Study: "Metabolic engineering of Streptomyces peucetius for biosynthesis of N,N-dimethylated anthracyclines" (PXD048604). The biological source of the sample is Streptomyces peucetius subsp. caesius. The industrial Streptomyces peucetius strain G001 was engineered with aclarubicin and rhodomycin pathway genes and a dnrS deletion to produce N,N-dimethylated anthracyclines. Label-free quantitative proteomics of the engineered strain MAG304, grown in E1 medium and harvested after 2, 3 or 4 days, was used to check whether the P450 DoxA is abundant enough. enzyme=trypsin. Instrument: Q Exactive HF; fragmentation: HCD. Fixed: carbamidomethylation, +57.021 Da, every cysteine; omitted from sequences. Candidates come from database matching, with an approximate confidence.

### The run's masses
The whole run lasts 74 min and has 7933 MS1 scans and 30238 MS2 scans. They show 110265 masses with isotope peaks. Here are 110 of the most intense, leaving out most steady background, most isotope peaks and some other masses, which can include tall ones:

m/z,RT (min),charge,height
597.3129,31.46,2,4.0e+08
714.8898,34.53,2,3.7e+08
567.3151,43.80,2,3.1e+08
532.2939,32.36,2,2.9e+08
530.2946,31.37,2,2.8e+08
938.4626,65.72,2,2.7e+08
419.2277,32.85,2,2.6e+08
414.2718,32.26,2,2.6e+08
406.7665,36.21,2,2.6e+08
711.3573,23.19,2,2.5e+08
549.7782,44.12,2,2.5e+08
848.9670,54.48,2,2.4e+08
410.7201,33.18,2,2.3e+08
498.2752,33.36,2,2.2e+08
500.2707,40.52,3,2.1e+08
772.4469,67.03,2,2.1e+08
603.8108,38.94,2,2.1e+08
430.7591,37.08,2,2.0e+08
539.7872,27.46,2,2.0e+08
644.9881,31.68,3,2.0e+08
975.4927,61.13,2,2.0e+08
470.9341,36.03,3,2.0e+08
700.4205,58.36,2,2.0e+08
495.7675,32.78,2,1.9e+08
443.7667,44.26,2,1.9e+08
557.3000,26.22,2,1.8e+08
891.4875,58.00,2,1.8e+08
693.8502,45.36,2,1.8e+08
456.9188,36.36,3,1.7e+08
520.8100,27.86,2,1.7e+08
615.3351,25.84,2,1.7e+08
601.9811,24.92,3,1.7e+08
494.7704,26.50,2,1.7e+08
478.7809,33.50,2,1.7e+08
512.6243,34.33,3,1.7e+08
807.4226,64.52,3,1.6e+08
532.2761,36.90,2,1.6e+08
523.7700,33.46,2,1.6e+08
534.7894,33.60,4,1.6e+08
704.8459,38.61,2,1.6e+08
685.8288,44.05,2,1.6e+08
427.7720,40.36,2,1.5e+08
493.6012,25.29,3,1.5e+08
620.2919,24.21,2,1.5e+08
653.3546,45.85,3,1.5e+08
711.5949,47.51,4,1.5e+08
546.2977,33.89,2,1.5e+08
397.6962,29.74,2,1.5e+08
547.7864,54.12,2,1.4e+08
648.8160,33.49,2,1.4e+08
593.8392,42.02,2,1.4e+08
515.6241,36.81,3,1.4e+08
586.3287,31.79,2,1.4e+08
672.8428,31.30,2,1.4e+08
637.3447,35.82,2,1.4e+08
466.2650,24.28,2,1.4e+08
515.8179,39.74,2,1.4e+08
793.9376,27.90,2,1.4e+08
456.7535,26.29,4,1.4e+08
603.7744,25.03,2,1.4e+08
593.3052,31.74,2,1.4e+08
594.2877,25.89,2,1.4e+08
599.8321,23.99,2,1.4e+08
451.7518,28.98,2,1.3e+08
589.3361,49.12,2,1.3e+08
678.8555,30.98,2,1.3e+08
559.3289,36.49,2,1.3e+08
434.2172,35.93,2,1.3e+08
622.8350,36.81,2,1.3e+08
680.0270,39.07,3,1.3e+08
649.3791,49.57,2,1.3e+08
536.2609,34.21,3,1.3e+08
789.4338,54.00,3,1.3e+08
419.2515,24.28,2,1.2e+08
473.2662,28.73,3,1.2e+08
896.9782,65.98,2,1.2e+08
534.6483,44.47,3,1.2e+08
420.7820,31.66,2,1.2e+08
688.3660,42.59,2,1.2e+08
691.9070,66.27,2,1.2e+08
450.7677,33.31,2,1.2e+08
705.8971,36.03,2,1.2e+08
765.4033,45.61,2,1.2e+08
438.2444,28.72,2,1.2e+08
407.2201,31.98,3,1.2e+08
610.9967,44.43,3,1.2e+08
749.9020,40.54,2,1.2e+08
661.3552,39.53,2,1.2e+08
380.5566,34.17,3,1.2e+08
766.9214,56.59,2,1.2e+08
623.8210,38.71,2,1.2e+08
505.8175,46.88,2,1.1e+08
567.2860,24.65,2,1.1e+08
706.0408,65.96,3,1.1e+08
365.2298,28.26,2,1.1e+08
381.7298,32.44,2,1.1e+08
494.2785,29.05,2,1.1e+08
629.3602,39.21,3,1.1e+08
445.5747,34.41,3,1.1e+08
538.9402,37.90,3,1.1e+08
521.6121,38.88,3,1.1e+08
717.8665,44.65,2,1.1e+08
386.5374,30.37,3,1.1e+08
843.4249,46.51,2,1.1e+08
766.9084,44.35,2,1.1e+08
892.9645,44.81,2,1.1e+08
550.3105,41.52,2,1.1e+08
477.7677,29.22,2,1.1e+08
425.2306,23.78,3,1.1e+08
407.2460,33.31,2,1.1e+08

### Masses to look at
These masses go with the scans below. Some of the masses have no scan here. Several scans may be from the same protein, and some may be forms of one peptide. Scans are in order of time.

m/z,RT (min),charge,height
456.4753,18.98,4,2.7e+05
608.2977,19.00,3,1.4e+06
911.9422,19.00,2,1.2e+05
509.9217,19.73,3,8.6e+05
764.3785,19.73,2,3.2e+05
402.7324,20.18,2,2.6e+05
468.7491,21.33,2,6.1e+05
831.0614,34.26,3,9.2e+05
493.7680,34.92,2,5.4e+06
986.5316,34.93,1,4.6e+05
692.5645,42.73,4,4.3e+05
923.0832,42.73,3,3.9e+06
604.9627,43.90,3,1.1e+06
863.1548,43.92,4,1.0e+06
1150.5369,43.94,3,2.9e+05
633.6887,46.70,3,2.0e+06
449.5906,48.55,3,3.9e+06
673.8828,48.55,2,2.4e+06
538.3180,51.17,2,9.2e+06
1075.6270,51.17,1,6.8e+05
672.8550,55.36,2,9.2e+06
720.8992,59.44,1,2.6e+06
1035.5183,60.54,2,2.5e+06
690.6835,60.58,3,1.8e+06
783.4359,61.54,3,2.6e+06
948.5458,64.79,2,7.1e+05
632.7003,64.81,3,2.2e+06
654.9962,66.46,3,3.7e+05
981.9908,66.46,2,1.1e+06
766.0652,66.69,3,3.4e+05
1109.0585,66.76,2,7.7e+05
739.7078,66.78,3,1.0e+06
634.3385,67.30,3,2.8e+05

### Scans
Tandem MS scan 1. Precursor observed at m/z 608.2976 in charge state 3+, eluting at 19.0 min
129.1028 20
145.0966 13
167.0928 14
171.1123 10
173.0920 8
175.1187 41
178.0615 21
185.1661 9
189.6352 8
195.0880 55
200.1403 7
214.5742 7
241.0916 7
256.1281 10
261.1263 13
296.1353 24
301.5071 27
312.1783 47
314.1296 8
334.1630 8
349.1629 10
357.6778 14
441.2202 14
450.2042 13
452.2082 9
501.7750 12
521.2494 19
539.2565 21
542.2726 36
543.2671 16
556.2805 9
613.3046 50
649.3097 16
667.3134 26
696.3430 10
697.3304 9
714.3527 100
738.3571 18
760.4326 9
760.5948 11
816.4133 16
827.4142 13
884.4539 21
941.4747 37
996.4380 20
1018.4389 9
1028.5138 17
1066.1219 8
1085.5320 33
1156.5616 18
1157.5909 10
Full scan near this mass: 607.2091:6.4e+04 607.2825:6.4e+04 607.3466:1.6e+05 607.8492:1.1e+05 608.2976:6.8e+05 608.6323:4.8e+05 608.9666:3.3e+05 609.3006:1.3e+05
Proposed sequence: GHTATAQAGSGGLTATEHR
Confidence: 99%
Could also be: n/a
Fragment annotation: 175.1187 y1, 312.1783 y2, 441.2202 y3, 542.2726 y4, 613.3046 y5, 714.3527 y6, 357.6778 y6++, 884.4539 y8, 941.4747 y9, 1028.5138 y10, 1085.5320 y11, 543.2671 y11++, 1156.5616 y12, 195.0880 b2, 296.1353 b3, 539.2565 b6, 667.3134 b7, 334.1630 b7++, 738.3571 b8, 996.4380 b12, 696.3430 y6-H2O, 697.3304 y6-NH3, 349.1629 b4-H2O, 450.2042 b5-H2O, 521.2494 b6-H2O, 261.1263 b6-H2O++, 649.3097 b7-H2O, 167.0928 a2, 145.0966 int. TA-CO, 171.1123 int. GL, 173.0920 int. TA

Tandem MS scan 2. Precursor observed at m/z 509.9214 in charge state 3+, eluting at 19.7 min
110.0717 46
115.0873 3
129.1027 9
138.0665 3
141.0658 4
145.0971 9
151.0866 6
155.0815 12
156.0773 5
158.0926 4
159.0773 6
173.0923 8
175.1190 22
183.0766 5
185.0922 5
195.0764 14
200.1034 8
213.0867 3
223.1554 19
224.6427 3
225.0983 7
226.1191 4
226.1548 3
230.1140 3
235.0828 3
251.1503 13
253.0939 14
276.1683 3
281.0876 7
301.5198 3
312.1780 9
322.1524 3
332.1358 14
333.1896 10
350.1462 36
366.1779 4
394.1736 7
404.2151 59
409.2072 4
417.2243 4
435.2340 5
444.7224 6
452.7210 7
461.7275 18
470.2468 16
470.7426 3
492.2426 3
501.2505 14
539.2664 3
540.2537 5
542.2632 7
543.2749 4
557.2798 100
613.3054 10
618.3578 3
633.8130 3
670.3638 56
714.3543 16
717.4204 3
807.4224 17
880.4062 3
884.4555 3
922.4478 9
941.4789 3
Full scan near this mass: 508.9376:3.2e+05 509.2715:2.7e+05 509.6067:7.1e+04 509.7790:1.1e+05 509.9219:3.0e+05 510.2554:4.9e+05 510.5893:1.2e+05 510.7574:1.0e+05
Compared with scan 1, this peptide measures about 295.13 Da lighter. Shared peaks include that scan's y1, y2, y4, y5, y6, y8, y9 and y11++.
Proposed sequence: ATAQAGSGGLTATEHR
Confidence: 99%
Could also be: n/a
Fragment annotation: 175.1190 y1, 312.1780 y2, 542.2632 y4, 613.3054 y5, 714.3543 y6, 884.4555 y8, 941.4789 y9, 543.2749 y11++, 173.0923 b2, 158.0926 y1-NH3, 633.8130 y13-H2O++, 155.0815 b2-H2O, 226.1191 b3-H2O, 145.0971 a2, 110.0717 H immonium

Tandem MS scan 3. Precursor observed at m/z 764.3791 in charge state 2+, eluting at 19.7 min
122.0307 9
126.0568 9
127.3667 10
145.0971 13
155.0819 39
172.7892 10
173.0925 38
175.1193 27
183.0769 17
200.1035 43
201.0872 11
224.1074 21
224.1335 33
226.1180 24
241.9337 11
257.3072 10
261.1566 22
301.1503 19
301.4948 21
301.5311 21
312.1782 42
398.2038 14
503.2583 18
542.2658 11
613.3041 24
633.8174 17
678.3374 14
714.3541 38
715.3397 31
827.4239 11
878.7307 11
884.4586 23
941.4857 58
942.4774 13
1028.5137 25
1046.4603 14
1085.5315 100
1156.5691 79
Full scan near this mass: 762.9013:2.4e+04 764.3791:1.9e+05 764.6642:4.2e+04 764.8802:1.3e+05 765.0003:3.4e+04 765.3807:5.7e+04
The same neutral mass as scan 2, at another charge and at about the same time. Recurring here: that scan's b2, y1, y2, y4, y5, y6, y8 and y9.
Proposed sequence: ATAQAGSGGLTATEHR
Confidence: 99%
Could also be: n/a
Fragment annotation: 175.1193 y1, 312.1782 y2, 542.2658 y4, 613.3041 y5, 714.3541 y6, 884.4586 y8, 941.4857 y9, 1028.5137 y10, 1085.5315 y11, 1156.5691 y12, 678.3374 y14++, 173.0925 b2, 633.8174 y13-H2O++, 155.0819 b2-H2O, 226.1180 b3-H2O, 145.0971 a2, 200.1035 int. AQ, 301.1503 int. TAQ

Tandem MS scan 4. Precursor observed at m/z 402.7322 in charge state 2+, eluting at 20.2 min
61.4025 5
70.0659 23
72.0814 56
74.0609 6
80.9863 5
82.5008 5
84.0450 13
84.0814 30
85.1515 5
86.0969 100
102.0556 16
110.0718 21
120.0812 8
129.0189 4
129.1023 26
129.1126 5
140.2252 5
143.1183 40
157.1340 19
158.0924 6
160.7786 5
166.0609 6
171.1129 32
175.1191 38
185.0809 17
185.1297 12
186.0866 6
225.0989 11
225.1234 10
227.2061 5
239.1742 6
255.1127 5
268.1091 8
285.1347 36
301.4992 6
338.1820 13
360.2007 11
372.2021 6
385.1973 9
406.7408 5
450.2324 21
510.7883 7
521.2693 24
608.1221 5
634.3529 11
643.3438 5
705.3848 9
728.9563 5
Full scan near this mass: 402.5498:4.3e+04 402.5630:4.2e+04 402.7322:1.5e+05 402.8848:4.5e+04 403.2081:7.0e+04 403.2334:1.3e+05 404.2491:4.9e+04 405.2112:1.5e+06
Proposed sequence: VALASSTR
Confidence: 99%
Could also be: n/a
Fragment annotation: 175.1191 y1, 450.2324 y4, 521.2693 y5, 634.3529 y6, 705.3848 y7, 171.1129 b2, 158.0924 y1-NH3, 143.1183 a2, 157.1340 int. AL-CO, 185.1297 int. AL, 72.0814 V immonium, 74.0609 T immonium, 86.0969 L/I immonium, 129.1126 R immonium

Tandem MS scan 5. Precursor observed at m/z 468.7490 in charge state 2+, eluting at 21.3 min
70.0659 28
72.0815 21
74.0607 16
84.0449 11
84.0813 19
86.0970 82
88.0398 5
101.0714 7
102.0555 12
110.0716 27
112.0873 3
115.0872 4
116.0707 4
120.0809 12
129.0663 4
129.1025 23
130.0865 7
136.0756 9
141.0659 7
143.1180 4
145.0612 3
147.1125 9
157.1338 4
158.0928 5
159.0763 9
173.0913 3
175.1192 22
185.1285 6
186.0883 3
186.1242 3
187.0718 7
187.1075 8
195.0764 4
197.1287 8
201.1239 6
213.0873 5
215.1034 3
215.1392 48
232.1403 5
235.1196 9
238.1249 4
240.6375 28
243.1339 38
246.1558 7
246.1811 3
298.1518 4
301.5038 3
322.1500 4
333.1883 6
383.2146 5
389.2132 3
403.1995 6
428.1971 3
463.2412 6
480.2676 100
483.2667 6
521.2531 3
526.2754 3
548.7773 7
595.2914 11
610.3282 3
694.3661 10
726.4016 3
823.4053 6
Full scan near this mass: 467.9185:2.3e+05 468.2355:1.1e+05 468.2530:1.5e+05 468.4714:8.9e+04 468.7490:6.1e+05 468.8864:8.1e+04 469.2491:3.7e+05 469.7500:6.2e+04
Proposed sequence: LEVDPHAR
Confidence: 99%
Could also be: n/a
Fragment annotation: 175.1192 y1, 246.1558 y2, 383.2146 y3, 480.2676 y4, 240.6375 y4++, 595.2914 y5, 298.1518 y5++, 694.3661 y6, 823.4053 y7, 243.1339 b2, 158.0928 y1-NH3, 463.2412 y4-NH3, 403.1995 y7-H2O++, 215.1392 a2, 187.1075 int. VD-CO, 213.0873 int. DP, 215.1034 int. VD, 235.1196 int. PH, 70.0659 P immonium, 72.0815 V immonium, 84.0449 E-H2O immonium, 86.0970 L/I immonium, 88.0398 D immonium, 102.0555 E immonium, 110.0716 H immonium, 112.0873 R-NH3 immonium

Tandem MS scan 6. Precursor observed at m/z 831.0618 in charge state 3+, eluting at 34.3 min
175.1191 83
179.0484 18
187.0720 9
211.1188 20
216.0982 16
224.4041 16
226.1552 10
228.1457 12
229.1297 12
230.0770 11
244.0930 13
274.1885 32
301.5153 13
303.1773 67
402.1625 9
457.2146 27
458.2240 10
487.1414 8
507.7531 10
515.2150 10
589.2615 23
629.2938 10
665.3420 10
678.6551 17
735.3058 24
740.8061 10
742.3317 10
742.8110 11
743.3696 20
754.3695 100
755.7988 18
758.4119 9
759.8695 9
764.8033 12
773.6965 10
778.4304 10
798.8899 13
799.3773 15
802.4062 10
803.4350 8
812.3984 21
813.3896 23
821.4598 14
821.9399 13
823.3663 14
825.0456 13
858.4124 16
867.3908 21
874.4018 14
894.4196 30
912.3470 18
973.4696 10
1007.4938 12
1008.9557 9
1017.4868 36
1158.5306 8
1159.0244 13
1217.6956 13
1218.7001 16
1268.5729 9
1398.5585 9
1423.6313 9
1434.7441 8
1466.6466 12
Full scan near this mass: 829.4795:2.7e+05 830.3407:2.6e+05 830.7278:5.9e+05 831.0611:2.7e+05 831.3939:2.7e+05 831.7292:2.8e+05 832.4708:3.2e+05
Proposed sequence: no peptide assigned

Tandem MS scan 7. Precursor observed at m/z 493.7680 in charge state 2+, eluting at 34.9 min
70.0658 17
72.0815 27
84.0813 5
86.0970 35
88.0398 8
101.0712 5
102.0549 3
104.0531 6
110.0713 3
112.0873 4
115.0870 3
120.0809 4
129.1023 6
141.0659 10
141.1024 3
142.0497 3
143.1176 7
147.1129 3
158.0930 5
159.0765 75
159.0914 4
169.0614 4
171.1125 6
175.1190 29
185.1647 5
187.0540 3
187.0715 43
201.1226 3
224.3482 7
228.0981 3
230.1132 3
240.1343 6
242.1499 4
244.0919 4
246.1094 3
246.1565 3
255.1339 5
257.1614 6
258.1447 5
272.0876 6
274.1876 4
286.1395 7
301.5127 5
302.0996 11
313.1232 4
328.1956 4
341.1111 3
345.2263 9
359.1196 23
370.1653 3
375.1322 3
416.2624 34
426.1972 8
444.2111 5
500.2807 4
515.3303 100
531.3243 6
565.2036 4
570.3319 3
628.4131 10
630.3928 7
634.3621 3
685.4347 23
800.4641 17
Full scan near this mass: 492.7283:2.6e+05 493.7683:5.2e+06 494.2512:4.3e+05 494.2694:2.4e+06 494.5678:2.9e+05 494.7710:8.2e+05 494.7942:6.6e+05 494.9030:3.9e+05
Proposed sequence: DADGIVAAVR
Confidence: 99%
Could also be: n/a
Fragment annotation: 175.1190 y1, 274.1876 y2, 345.2263 y3, 416.2624 y4, 515.3303 y5, 628.4131 y6, 685.4347 y7, 800.4641 y8, 187.0715 b2, 302.0996 b3, 359.1196 b4, 158.0930 y1-NH3, 257.1614 y2-NH3, 328.1956 y3-NH3, 169.0614 b2-H2O, 341.1111 b4-H2O, 88.0398 a1, 159.0765 a2, 143.1176 int. GI-CO, 171.1125 int. GI, 242.1499 int. VAA, 244.0919 int. ADG, 286.1395 int. DGI, 72.0815 V immonium, 86.0970 L/I immonium, 112.0873 R-NH3 immonium

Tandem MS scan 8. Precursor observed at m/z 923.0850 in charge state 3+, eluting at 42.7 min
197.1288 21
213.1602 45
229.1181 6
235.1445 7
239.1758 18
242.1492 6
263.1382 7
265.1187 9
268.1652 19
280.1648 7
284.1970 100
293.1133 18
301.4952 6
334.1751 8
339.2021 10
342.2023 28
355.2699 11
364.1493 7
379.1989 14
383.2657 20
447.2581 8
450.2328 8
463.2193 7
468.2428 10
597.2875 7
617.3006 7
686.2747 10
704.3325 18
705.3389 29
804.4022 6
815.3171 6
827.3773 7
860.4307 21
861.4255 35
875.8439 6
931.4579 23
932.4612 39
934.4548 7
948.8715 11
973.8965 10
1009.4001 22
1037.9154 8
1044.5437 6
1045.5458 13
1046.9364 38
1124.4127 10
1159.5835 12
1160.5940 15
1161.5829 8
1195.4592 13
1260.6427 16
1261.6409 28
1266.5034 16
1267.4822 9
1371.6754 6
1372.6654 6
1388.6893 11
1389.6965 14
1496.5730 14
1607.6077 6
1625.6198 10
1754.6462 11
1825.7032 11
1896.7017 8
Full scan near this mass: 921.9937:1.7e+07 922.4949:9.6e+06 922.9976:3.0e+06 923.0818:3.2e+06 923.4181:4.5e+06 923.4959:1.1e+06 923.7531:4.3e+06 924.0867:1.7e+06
Proposed sequence: AVLVYEPVAAEETEAADGHEHEGTDQ
Confidence: 99%
Could also be: n/a
Fragment annotation: 686.2747 y6, 815.3171 y7, 1009.4001 y9, 1124.4127 y10, 1195.4592 y11, 1266.5034 y12, 1496.5730 y14, 1625.6198 y15, 1754.6462 y16, 1825.7032 y17, 948.8715 y18++, 1046.9364 y20++, 284.1970 b3, 383.2657 b4, 1607.6077 y15-H2O, 1037.9154 y20-H2O++, 355.2699 a4, 242.1492 int. VAA, 268.1652 int. PVA, 339.2021 int. PVAA, 468.2428 int. PVAAE, 597.2875 int. PVAAEE
Further peaks fit a co-eluting peptide: IVELQTNLAGVSAQNER [z=2] - 213.1602 b2, 342.2023 b3, 617.3006 y5, 704.3325 y6, 931.4579 y9, 1044.5437 y10

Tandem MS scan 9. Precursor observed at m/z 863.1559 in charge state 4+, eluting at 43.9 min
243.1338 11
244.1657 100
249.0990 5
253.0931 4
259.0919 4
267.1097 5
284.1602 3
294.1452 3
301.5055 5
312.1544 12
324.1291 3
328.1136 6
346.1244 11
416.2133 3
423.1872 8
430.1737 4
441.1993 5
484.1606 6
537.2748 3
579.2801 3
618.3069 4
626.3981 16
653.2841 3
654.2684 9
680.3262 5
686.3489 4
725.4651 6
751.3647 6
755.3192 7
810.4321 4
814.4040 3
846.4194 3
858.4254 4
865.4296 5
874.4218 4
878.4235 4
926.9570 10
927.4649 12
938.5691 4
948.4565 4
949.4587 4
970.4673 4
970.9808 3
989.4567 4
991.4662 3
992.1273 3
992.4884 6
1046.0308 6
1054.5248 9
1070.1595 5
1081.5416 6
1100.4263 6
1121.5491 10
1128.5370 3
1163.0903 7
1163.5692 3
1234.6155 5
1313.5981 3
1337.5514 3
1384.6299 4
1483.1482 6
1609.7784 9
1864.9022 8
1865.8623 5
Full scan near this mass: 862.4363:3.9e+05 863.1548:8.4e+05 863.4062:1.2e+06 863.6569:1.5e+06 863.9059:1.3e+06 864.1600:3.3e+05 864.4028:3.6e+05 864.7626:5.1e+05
Proposed sequence: ELSEETGLCAHDPASPGAAGGAHLEQLATYGDPK
Confidence: 90%
Could also be: n/a
Fragment annotation: 244.1657 y2, 416.2133 y4, 579.2801 y5, 680.3262 y6, 751.3647 y7, 992.4884 y9, 1121.5491 y10, 1234.6155 y11, 686.3489 y12++, 814.4040 y16++, 878.4235 y18++, 926.9570 y19++, 618.3069 y19+++, 970.4673 y20++, 1054.5248 y22++, 243.1338 b2, 846.4194 y8-H2O, 1609.7784 y16-H2O, 1046.0308 y22-NH3++, 312.1544 b3-H2O, 441.1993 b4-H2O, 253.0931 int. HD, 259.0919 int. EE, 324.1291 int. AHD, 328.1136 int. SEE-H2O, 346.1244 int. SEE, 484.1606 int. CAHD, 927.4649 y19++ isotope

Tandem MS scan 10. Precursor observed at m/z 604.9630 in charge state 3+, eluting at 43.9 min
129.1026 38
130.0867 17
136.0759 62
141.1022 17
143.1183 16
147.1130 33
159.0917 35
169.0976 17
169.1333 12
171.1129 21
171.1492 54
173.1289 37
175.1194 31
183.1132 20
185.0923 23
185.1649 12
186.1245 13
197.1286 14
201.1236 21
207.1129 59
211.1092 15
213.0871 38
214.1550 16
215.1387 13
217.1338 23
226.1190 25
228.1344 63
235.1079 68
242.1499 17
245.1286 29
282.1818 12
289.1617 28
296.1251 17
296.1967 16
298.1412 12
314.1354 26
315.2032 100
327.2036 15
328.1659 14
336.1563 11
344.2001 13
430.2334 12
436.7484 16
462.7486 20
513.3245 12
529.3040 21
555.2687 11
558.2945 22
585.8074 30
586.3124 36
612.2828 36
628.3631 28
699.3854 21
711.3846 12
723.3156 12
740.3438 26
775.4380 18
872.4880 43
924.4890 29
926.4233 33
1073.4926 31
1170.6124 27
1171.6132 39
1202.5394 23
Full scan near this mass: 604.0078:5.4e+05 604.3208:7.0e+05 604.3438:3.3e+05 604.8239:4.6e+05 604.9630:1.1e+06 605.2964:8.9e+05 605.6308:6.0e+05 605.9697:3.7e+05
Proposed sequence: VVPDTVEFWQGHENR
Confidence: 98%
Could also be: n/a
Fragment annotation: 175.1194 y1, 289.1617 y2, 555.2687 y4, 612.2828 y5, 740.3438 y6, 926.4233 y7, 1073.4926 y8, 1202.5394 y9, 296.1967 b3, 723.3156 y6-NH3, 171.1492 a2, 159.0917 W immonium

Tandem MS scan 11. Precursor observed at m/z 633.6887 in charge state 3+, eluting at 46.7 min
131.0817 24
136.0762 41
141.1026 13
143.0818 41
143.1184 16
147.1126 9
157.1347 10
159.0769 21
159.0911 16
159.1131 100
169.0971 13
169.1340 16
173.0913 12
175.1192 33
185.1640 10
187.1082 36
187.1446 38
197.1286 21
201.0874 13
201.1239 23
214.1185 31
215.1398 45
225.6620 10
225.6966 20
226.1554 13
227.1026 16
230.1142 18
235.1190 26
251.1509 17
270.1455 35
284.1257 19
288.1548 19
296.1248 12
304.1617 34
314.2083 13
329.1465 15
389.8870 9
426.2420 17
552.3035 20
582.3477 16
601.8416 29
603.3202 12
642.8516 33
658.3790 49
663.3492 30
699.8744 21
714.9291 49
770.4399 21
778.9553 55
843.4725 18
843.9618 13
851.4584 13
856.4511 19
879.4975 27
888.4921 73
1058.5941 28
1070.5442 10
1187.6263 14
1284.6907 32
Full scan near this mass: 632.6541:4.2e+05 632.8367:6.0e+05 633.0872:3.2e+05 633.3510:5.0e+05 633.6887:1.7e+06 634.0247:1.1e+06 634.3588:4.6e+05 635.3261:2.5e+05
Proposed sequence: AAAEQILVHLGVDRPGPR
Confidence: 90%
Could also be: n/a
Fragment annotation: 175.1192 y1, 426.2420 y4, 582.3477 y5, 658.3790 y12++, 714.9291 y13++, 778.9553 y14++, 843.4725 y15++, 143.0818 b2, 214.1185 b3, 552.3035 b11++, 601.8416 b12++, 770.4399 y14-NH3++, 329.1465 int. AEQ

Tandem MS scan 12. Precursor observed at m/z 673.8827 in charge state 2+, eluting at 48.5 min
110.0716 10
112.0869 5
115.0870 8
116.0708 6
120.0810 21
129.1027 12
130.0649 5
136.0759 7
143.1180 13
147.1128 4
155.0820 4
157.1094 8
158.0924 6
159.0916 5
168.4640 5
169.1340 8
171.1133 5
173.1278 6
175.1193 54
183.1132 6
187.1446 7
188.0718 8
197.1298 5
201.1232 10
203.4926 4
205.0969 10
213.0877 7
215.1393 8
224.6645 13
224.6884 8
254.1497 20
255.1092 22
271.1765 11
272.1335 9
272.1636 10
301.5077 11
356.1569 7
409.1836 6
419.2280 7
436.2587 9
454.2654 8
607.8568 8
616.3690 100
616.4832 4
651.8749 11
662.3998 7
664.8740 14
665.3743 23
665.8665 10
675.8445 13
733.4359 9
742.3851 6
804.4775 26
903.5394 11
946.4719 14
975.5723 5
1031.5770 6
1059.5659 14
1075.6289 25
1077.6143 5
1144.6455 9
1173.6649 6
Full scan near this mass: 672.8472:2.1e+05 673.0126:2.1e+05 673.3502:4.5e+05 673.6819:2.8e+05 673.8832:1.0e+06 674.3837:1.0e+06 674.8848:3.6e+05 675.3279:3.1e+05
Proposed sequence: DRTAVAAGFGLLR
Confidence: 99%
Could also be: n/a
Fragment annotation: 175.1193 y1, 662.3998 y6, 733.4359 y7, 804.4775 y8, 903.5394 y9, 1075.6289 y11, 616.3690 y12++, 272.1335 b2, 742.3851 b8, 946.4719 b10, 1059.5659 b11, 157.1094 y1-H2O, 158.0924 y1-NH3, 271.1765 y2-NH3, 607.8568 y12-NH3++, 255.1092 b2-NH3, 356.1569 b3-NH3, 664.8740 precursor-H2O++, 665.3743 precursor-NH3++, 143.1180 int. AV-CO, 171.1133 int. AV, 205.0969 int. GF, 254.1497 int. TAV-H2O, 272.1636 int. TAV, 112.0869 R-NH3 immonium, 120.0810 F immonium

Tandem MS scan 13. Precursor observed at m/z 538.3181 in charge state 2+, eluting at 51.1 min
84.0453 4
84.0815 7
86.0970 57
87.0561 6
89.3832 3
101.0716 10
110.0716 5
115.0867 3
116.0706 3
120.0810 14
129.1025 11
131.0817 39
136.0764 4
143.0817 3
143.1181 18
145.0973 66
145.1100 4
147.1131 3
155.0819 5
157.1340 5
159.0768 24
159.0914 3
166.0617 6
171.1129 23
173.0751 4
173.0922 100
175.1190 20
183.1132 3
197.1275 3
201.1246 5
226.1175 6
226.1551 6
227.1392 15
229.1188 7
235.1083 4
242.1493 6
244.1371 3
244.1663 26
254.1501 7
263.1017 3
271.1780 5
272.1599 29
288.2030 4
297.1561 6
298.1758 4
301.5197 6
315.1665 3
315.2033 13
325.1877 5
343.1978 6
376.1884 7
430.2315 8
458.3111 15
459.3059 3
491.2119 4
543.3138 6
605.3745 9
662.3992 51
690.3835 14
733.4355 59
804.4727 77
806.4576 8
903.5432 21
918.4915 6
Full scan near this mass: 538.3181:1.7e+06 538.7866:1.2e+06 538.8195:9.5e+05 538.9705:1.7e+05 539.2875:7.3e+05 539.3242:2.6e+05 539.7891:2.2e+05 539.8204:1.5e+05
Relative to scan 12, this peptide measures about 271.13 Da lighter. Shared peaks include scan 12's y1, y6, y7, y8 and y9.
Proposed sequence: TAVAAGFGLLR
Confidence: 99%
Could also be: n/a
Fragment annotation: 175.1190 y1, 288.2030 y2, 458.3111 y4, 605.3745 y5, 662.3992 y6, 733.4355 y7, 804.4727 y8, 903.5432 y9, 173.0922 b2, 272.1599 b3, 343.1978 b4, 271.1780 y2-NH3, 155.0819 b2-H2O, 254.1501 b3-H2O, 325.1877 b4-H2O, 145.0973 a2, 244.1663 a3, 315.2033 a4, 115.0867 int. AA-CO, 143.0817 int. AA, 143.1181 int. AV-CO, 171.1129 int. AV, 242.1493 int. AVA, 86.0970 L/I immonium, 120.0810 F immonium

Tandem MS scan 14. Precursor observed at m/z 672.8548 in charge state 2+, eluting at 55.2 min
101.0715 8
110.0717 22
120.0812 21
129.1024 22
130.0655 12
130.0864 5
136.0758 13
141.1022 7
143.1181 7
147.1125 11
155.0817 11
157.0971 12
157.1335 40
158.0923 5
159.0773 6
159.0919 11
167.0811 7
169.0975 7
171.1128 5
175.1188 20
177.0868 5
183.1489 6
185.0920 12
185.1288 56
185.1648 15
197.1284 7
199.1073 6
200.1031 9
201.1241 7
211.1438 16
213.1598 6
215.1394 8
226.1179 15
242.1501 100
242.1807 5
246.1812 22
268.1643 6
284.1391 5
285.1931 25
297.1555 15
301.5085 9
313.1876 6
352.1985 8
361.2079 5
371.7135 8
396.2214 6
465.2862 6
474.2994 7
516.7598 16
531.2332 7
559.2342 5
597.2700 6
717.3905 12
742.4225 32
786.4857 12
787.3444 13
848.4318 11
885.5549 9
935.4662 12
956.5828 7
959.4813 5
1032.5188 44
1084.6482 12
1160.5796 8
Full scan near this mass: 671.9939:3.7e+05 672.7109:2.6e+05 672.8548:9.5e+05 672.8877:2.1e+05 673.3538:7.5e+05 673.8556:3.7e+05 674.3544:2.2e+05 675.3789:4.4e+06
Proposed sequence: LAGAPSMGWLDVK
Confidence: 99%
Could also be: n/a
Fragment annotation: 147.1125 y1, 246.1812 y2, 361.2079 y3, 717.3905 y6, 848.4318 y7, 935.4662 y8, 1032.5188 y9, 516.7598 y9++, 1160.5796 y11, 185.1288 b2, 242.1501 b3, 313.1876 b4, 129.1024 y1-H2O, 130.0864 y1-NH3, 157.1335 a2, 285.1931 a4, 141.1022 int. AP-CO, 157.0971 int. PS-CO, 167.0811 int. PS-H2O, 169.0975 int. AP, 185.0920 int. PS, 200.1031 int. AGA, 226.1179 int. GAP, 297.1555 int. AGAP, 559.2342 int. PSMGW, 159.0919 W immonium

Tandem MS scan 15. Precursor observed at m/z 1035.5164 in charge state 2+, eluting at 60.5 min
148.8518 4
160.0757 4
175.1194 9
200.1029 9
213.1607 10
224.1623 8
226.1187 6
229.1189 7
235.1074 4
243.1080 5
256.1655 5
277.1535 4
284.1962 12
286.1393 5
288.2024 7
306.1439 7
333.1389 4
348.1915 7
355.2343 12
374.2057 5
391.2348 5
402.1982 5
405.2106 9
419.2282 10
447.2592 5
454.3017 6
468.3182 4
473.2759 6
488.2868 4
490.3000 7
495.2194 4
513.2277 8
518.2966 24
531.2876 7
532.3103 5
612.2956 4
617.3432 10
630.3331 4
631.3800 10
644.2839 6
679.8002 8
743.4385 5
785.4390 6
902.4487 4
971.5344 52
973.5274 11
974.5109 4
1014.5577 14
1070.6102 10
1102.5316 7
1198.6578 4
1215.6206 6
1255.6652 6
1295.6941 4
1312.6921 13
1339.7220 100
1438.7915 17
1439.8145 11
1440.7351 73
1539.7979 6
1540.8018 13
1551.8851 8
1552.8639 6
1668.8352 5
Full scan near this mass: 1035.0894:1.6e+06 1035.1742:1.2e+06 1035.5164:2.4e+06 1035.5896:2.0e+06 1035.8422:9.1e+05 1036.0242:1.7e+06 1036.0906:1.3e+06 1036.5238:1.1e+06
Proposed sequence: TSGGVEVPQIEAAVDEELAR
Confidence: 90%
Could also be: n/a
Fragment annotation: 175.1194 y1, 488.2868 y4, 902.4487 y8, 1102.5316 y10, 1215.6206 y11, 1440.7351 y13, 1539.7979 y14, 1668.8352 y15, 402.1982 b5, 513.2277 b6-H2O, 612.2956 b7-H2O, 374.2057 a5
Further peaks fit a co-eluting peptide: VLAAYIVPVEGTAPTVAELR [z=2] - 213.1607 b2, 284.1962 b3, 288.2024 y2, 355.2343 b4, 518.2966 b5, 631.3800 b6, 1014.5577 y10, 1339.7220 y13, 1438.7915 y14

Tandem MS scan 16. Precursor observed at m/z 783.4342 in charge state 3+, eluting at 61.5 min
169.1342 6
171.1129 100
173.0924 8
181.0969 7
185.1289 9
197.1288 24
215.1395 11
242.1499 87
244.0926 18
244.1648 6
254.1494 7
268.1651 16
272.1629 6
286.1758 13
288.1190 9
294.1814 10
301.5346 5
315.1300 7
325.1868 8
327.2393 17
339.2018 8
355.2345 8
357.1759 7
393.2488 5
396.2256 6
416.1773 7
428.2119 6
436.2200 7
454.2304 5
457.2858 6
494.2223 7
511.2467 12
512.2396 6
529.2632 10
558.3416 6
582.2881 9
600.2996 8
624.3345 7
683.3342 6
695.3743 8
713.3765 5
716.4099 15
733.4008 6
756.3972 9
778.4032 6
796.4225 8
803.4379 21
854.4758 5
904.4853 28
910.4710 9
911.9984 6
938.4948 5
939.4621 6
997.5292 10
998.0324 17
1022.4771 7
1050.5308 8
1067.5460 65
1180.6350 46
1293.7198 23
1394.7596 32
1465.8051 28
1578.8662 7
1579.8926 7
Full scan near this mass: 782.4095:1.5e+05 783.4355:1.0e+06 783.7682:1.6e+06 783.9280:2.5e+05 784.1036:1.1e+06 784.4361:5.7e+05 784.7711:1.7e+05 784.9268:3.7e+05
Proposed sequence: VAAITADQLATLIYTSGTTGRPK
Confidence: 99%
Could also be: n/a
Fragment annotation: 244.1648 y2, 457.2858 y4, 558.3416 y5, 716.4099 y7, 803.4379 y8, 904.4853 y9, 1067.5460 y10, 1180.6350 y11, 1293.7198 y12, 1394.7596 y13, 1465.8051 y14, 733.4008 y14++, 1578.8662 y15, 997.5292 y19++, 171.1129 b2, 242.1499 b3, 355.2345 b4, 1050.5308 y10-NH3, 938.4948 y18-NH3++, 624.3345 b7-H2O, 327.2393 a4, 173.0924 int. TA, 185.1289 int. AI, 197.1288 int. IT-H2O, 215.1395 int. IT, 244.0926 int. DQ, 268.1651 int. AIT-H2O, 286.1758 int. AIT, 288.1190 int. TAD, 315.1300 int. ADQ, 357.1759 int. DQL, 416.1773 int. TADQ, 428.2119 int. ADQL, 998.0324 y19++ isotope

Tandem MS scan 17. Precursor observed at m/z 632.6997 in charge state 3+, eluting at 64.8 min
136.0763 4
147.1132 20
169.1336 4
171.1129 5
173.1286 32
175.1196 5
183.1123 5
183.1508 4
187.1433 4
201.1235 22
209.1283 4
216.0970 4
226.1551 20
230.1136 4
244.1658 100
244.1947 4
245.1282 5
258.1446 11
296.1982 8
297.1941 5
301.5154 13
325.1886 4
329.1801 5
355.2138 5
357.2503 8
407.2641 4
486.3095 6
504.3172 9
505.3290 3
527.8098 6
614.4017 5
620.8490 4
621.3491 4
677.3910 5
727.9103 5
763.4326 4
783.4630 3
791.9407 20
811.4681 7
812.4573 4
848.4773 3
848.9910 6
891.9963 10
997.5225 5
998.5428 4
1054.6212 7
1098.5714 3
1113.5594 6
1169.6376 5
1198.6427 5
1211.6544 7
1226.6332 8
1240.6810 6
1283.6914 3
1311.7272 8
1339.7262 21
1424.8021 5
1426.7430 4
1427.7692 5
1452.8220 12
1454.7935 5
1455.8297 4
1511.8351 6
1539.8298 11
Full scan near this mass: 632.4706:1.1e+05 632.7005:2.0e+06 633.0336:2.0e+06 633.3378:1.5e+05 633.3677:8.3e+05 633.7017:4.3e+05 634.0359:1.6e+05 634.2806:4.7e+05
Proposed sequence: ISLGATIADLREEGLLPK
Confidence: 99%
Could also be: n/a
Fragment annotation: 147.1132 y1, 244.1658 y2, 357.2503 y3, 1054.6212 y9, 527.8098 y9++, 1169.6376 y10, 677.3910 y12++, 1454.7935 y13, 727.9103 y13++, 763.4326 y14++, 791.9407 y15++, 848.4773 y16++, 891.9963 y17++, 201.1235 b2, 1240.6810 b12, 620.8490 b12++, 1426.7430 b14, 1539.8298 b15, 226.1551 y2-H2O, 183.1123 b2-H2O, 296.1982 b3-H2O, 173.1286 a2, 1511.8351 a15, 171.1129 int. LG, 230.1136 int. GAT, 258.1446 int. SLG, 329.1801 int. SLGA, 621.3491 b12++ isotope

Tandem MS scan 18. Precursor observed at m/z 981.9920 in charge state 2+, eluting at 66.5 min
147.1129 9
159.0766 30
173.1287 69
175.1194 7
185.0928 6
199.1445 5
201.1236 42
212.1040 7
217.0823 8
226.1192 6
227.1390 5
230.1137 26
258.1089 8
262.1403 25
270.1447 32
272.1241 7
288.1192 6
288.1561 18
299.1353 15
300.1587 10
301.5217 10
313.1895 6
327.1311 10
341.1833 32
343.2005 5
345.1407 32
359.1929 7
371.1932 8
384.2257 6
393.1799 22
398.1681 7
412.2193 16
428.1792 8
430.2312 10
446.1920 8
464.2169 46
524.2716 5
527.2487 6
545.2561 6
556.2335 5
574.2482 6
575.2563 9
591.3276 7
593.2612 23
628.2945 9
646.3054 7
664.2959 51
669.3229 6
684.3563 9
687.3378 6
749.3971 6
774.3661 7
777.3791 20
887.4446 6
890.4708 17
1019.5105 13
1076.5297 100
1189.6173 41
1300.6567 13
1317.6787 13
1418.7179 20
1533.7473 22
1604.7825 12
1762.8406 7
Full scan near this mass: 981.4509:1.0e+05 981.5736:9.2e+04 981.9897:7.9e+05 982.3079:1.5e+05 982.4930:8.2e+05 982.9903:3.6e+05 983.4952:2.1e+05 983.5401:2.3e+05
Proposed sequence: SISAADTQIGELIAEAMDK
Confidence: 99%
Could also be: n/a
Fragment annotation: 147.1129 y1, 262.1403 y2, 393.1799 y3, 464.2169 y4, 593.2612 y5, 664.2959 y6, 777.3791 y7, 890.4708 y8, 1019.5105 y9, 1076.5297 y10, 1189.6173 y11, 1317.6787 y12, 1418.7179 y13, 1533.7473 y14, 1604.7825 y15, 1762.8406 y17, 201.1236 b2, 288.1561 b3, 359.1929 b4, 430.2312 b5, 545.2561 b6, 646.3054 b7, 774.3661 b8, 887.4446 b9, 575.2563 y5-H2O, 1300.6567 y12-NH3, 270.1447 b3-H2O, 341.1833 b4-H2O, 412.2193 b5-H2O, 527.2487 b6-H2O, 628.2945 b7-H2O, 173.1287 a2, 159.0766 int. SA, 212.1040 int. TQ-H2O, 217.0823 int. DT, 230.1137 int. TQ, 258.1089 int. AAD, 272.1241 int. AEA, 288.1192 int. ADT, 327.1311 int. DTQ-H2O, 343.2005 int. TQI, 345.1407 int. DTQ

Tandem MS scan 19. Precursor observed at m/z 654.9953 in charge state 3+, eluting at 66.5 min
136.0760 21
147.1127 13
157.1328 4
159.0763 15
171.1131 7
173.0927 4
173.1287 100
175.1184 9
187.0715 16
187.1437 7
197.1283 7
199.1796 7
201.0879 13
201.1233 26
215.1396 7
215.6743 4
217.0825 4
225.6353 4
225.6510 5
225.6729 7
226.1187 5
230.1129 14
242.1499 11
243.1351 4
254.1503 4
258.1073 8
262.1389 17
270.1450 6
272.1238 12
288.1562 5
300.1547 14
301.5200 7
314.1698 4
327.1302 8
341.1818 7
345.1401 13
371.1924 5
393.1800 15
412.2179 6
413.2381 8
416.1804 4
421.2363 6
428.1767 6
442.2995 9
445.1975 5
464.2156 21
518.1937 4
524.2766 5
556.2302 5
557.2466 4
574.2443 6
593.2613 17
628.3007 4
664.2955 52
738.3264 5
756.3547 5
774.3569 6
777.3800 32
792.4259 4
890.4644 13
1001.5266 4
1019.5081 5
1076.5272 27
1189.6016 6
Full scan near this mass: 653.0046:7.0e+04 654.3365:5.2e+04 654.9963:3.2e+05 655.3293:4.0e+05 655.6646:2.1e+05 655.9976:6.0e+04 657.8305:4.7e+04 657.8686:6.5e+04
Same neutral mass as scan 18, at another charge and at about the same time. Recurring here: that scan's y4, y5, y6, y7, y8, y9, y10 and y11.
Proposed sequence: SISAADTQIGELIAEAMDK
Confidence: 99%
Could also be: n/a
Fragment annotation: 147.1127 y1, 262.1389 y2, 393.1800 y3, 464.2156 y4, 593.2613 y5, 664.2955 y6, 777.3800 y7, 890.4644 y8, 1019.5081 y9, 1076.5272 y10, 1189.6016 y11, 201.1233 b2, 288.1562 b3, 774.3569 b8, 270.1450 b3-H2O, 341.1818 b4-H2O, 412.2179 b5-H2O, 756.3547 b8-H2O, 173.1287 a2, 159.0763 int. SA, 171.1131 int. IG, 173.0927 int. AE-CO, 187.0715 int. AD, 201.0879 int. AE, 215.1396 int. EL-CO, 217.0825 int. DT, 230.1129 int. TQ, 242.1499 int. QI, 243.1351 int. EL, 258.1073 int. AAD, 272.1238 int. AEA, 300.1547 int. IGE, 314.1698 int. IAE, 327.1302 int. DTQ-H2O, 345.1401 int. DTQ, 413.2381 int. IGEL, 416.1804 int. ADTQ

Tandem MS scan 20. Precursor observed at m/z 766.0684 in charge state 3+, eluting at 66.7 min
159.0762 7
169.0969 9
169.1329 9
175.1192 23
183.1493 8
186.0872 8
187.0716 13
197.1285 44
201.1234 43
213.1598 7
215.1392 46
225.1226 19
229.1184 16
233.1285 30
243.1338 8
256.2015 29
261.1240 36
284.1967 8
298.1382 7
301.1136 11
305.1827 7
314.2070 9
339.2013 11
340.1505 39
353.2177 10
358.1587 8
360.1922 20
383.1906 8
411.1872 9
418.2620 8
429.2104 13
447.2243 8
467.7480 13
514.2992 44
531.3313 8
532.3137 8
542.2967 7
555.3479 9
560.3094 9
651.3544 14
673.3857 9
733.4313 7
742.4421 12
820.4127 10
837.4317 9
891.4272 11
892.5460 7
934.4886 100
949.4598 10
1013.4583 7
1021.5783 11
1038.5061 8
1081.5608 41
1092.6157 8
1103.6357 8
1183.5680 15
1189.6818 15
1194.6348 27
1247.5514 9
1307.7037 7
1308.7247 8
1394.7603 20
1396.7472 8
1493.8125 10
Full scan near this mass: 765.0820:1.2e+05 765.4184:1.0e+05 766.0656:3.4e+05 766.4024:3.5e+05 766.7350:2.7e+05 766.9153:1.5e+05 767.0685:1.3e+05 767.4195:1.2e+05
Proposed sequence: EIDANPYVSLLFPWHPLER
Confidence: 99%
Could also be: n/a
Fragment annotation: 175.1192 y1, 514.2992 y4, 651.3544 y5, 837.4317 y6, 934.4886 y7, 467.7480 y7++, 1081.5608 y8, 1194.6348 y9, 1307.7037 y10, 1394.7603 y11, 1493.8125 y12, 243.1338 b2, 358.1587 b3, 820.4127 y6-NH3, 225.1226 b2-H2O, 340.1505 b3-H2O, 411.1872 b4-H2O, 215.1392 a2, 159.0762 int. DA-CO, 186.0872 int. AN, 187.0716 int. DA, 201.1234 int. SL, 229.1184 int. ID, 233.1285 int. PY-CO, 261.1240 int. PY, 301.1136 int. DAN, 314.2070 int. SLL, 360.1922 int. PYV, 447.2243 int. PYVS, 560.3094 int. PYVSL

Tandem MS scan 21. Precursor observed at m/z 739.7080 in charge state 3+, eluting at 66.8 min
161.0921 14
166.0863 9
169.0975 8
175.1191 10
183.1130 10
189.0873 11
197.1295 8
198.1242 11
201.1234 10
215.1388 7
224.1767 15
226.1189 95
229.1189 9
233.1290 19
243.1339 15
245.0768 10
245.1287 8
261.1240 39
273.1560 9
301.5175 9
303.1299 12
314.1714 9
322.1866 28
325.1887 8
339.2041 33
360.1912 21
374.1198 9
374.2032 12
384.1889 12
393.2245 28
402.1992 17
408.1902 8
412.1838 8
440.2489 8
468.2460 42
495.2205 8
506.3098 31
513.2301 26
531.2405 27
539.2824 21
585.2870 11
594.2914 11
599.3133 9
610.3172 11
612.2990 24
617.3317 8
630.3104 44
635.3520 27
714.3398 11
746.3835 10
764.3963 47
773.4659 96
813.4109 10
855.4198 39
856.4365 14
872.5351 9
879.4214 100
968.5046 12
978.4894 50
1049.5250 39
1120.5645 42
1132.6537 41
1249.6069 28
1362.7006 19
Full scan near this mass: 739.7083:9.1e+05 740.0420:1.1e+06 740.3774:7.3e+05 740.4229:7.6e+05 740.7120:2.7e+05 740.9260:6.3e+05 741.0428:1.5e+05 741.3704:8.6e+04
Relative to scan 15, this peptide measures about 147.08 Da heavier. Shared peaks include that scan's b5. Moved by the same mass: that scan's y8 to 1049.5250 (y9 here), y10 to 1249.6069 (y11 here), y11 to 1362.7006 (y12 here).
Proposed sequence: TSGGVEVPQIEAAVDEELARF
Confidence: 99%
Could also be: n/a
Fragment annotation: 166.0863 y1, 322.1866 y2, 393.2245 y3, 506.3098 y4, 635.3520 y5, 764.3963 y6, 879.4214 y7, 978.4894 y8, 1049.5250 y9, 1120.5645 y10, 1249.6069 y11, 1362.7006 y12, 189.0873 b2, 303.1299 b4, 402.1992 b5, 531.2405 b6, 630.3104 b7, 855.4198 b9, 968.5046 b10, 746.3835 y6-H2O, 384.1889 b5-H2O, 513.2301 b6-H2O, 612.2990 b7-H2O, 161.0921 a2, 374.2032 a5, 197.1295 int. VP, 198.1242 int. PQ-CO, 201.1234 int. VE-CO, 215.1388 int. IE-CO, 226.1189 int. PQ, 229.1189 int. VE, 243.1339 int. IE, 245.0768 int. DE, 314.1714 int. IEA, 325.1887 int. VPQ, 339.2041 int. PQI, 374.1198 int. DEE, 468.2460 int. PQIE, 539.2824 int. PQIEA, 610.3172 int. PQIEAA

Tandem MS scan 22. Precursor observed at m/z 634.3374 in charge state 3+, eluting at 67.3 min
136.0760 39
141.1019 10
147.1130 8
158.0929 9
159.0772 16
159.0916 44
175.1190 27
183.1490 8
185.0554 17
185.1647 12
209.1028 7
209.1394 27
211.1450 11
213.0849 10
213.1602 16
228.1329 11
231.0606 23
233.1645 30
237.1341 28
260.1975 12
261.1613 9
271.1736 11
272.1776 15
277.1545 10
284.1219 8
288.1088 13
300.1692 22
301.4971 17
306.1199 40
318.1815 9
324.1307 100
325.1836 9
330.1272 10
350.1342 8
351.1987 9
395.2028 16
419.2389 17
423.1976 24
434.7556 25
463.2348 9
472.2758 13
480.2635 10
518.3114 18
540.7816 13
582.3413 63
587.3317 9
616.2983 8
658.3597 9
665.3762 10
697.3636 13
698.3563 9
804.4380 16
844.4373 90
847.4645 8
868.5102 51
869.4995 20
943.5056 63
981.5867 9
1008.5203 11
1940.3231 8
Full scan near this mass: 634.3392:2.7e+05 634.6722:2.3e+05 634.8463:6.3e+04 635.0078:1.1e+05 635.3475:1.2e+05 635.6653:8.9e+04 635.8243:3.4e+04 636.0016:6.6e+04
Proposed sequence: DDVQYLWLPLAHVFGK
Confidence: 95%
Could also be: n/a
Fragment annotation: 147.1130 y1, 351.1987 y3, 587.3317 y5, 658.3597 y6, 868.5102 y8, 434.7556 y8++, 981.5867 y9, 231.0606 b2, 330.1272 b3, 136.0760 Y immonium, 159.0916 W immonium

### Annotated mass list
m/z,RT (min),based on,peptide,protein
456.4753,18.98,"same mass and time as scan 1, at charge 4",GHTATAQAGSGGLTATEHR,Insulinase family protein (A0ABY6ID21)
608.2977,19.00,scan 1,GHTATAQAGSGGLTATEHR,Insulinase family protein (A0ABY6ID21)
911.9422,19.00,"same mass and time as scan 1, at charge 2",GHTATAQAGSGGLTATEHR,Insulinase family protein (A0ABY6ID21)
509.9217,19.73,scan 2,ATAQAGSGGLTATEHR,Insulinase family protein (A0ABY6ID21)
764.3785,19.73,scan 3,ATAQAGSGGLTATEHR,Insulinase family protein (A0ABY6ID21)
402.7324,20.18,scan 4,VALASSTR,AMP-dependent synthetase/ligase (A0ABY6I892)
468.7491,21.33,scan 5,LEVDPHAR,-
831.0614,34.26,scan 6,no label,-
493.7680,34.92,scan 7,DADGIVAAVR,-
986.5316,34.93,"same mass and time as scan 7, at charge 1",DADGIVAAVR,-
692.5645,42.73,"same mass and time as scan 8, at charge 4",AVLVYEPVAAEETEAADGHEHEGTDQ,Insulinase family protein (A0ABY6ID21)
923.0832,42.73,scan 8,AVLVYEPVAAEETEAADGHEHEGTDQ,Insulinase family protein (A0ABY6ID21)
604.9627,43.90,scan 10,VVPDTVEFWQGHENR,pdxH
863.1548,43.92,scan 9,ELSEETGLCAHDPASPGAAGGAHLEQLATYGDPK,-
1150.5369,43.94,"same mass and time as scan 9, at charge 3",ELSEETGLCAHDPASPGAAGGAHLEQLATYGDPK,-
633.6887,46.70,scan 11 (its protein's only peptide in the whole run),AAAEQILVHLGVDRPGPR,TetR/AcrR family transcriptional regulator (A0ABY6IES2) (rests on one peptide)
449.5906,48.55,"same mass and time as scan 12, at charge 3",DRTAVAAGFGLLR,Insulinase family protein (A0ABY6ID21)
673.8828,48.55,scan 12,DRTAVAAGFGLLR,Insulinase family protein (A0ABY6ID21)
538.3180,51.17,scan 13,TAVAAGFGLLR,Insulinase family protein (A0ABY6ID21)
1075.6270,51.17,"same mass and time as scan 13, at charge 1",TAVAAGFGLLR,Insulinase family protein (A0ABY6ID21)
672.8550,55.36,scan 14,LAGAPSMGWLDVK,Insulinase family protein (A0ABY6ID21)
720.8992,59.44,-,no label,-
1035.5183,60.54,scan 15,TSGGVEVPQIEAAVDEELAR,Insulinase family protein (A0ABY6ID21)
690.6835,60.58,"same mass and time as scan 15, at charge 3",TSGGVEVPQIEAAVDEELAR,Insulinase family protein (A0ABY6ID21)
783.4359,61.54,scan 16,VAAITADQLATLIYTSGTTGRPK,AMP-dependent synthetase/ligase (A0ABY6I892)
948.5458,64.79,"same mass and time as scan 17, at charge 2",ISLGATIADLREEGLLPK,-
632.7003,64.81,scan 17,ISLGATIADLREEGLLPK,-
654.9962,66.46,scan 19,SISAADTQIGELIAEAMDK,-
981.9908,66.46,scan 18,SISAADTQIGELIAEAMDK,-
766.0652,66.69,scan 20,EIDANPYVSLLFPWHPLER,pdxH
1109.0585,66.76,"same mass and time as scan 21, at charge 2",TSGGVEVPQIEAAVDEELARF,Insulinase family protein (A0ABY6ID21)
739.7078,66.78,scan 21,TSGGVEVPQIEAAVDEELARF,Insulinase family protein (A0ABY6ID21)
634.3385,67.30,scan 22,DDVQYLWLPLAHVFGK,AMP-dependent synthetase/ligase (A0ABY6I892)

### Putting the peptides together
- Scans 1, 2, 3, 8, 12, 13, 14, 15 and 21: 8 peptides of Insulinase family protein (OGH68_27895, A0ABY6ID21). These scans cover residues 2-20, 301-347 and 424-449 of its 449 residues.
- Scans 4, 16 and 22: 3 peptides of AMP-dependent synthetase/ligase (OGH68_11605, A0ABY6I892). These scans cover residues 77-84, 193-215 and 240-255 of its 629 residues.
- Scans 10 and 20: 2 peptides of Pyridoxine/pyridoxamine 5'-phosphate oxidase (pdxH, A0ABY6IL88). These scans cover residues 80-98 and 172-186 of its 207 residues.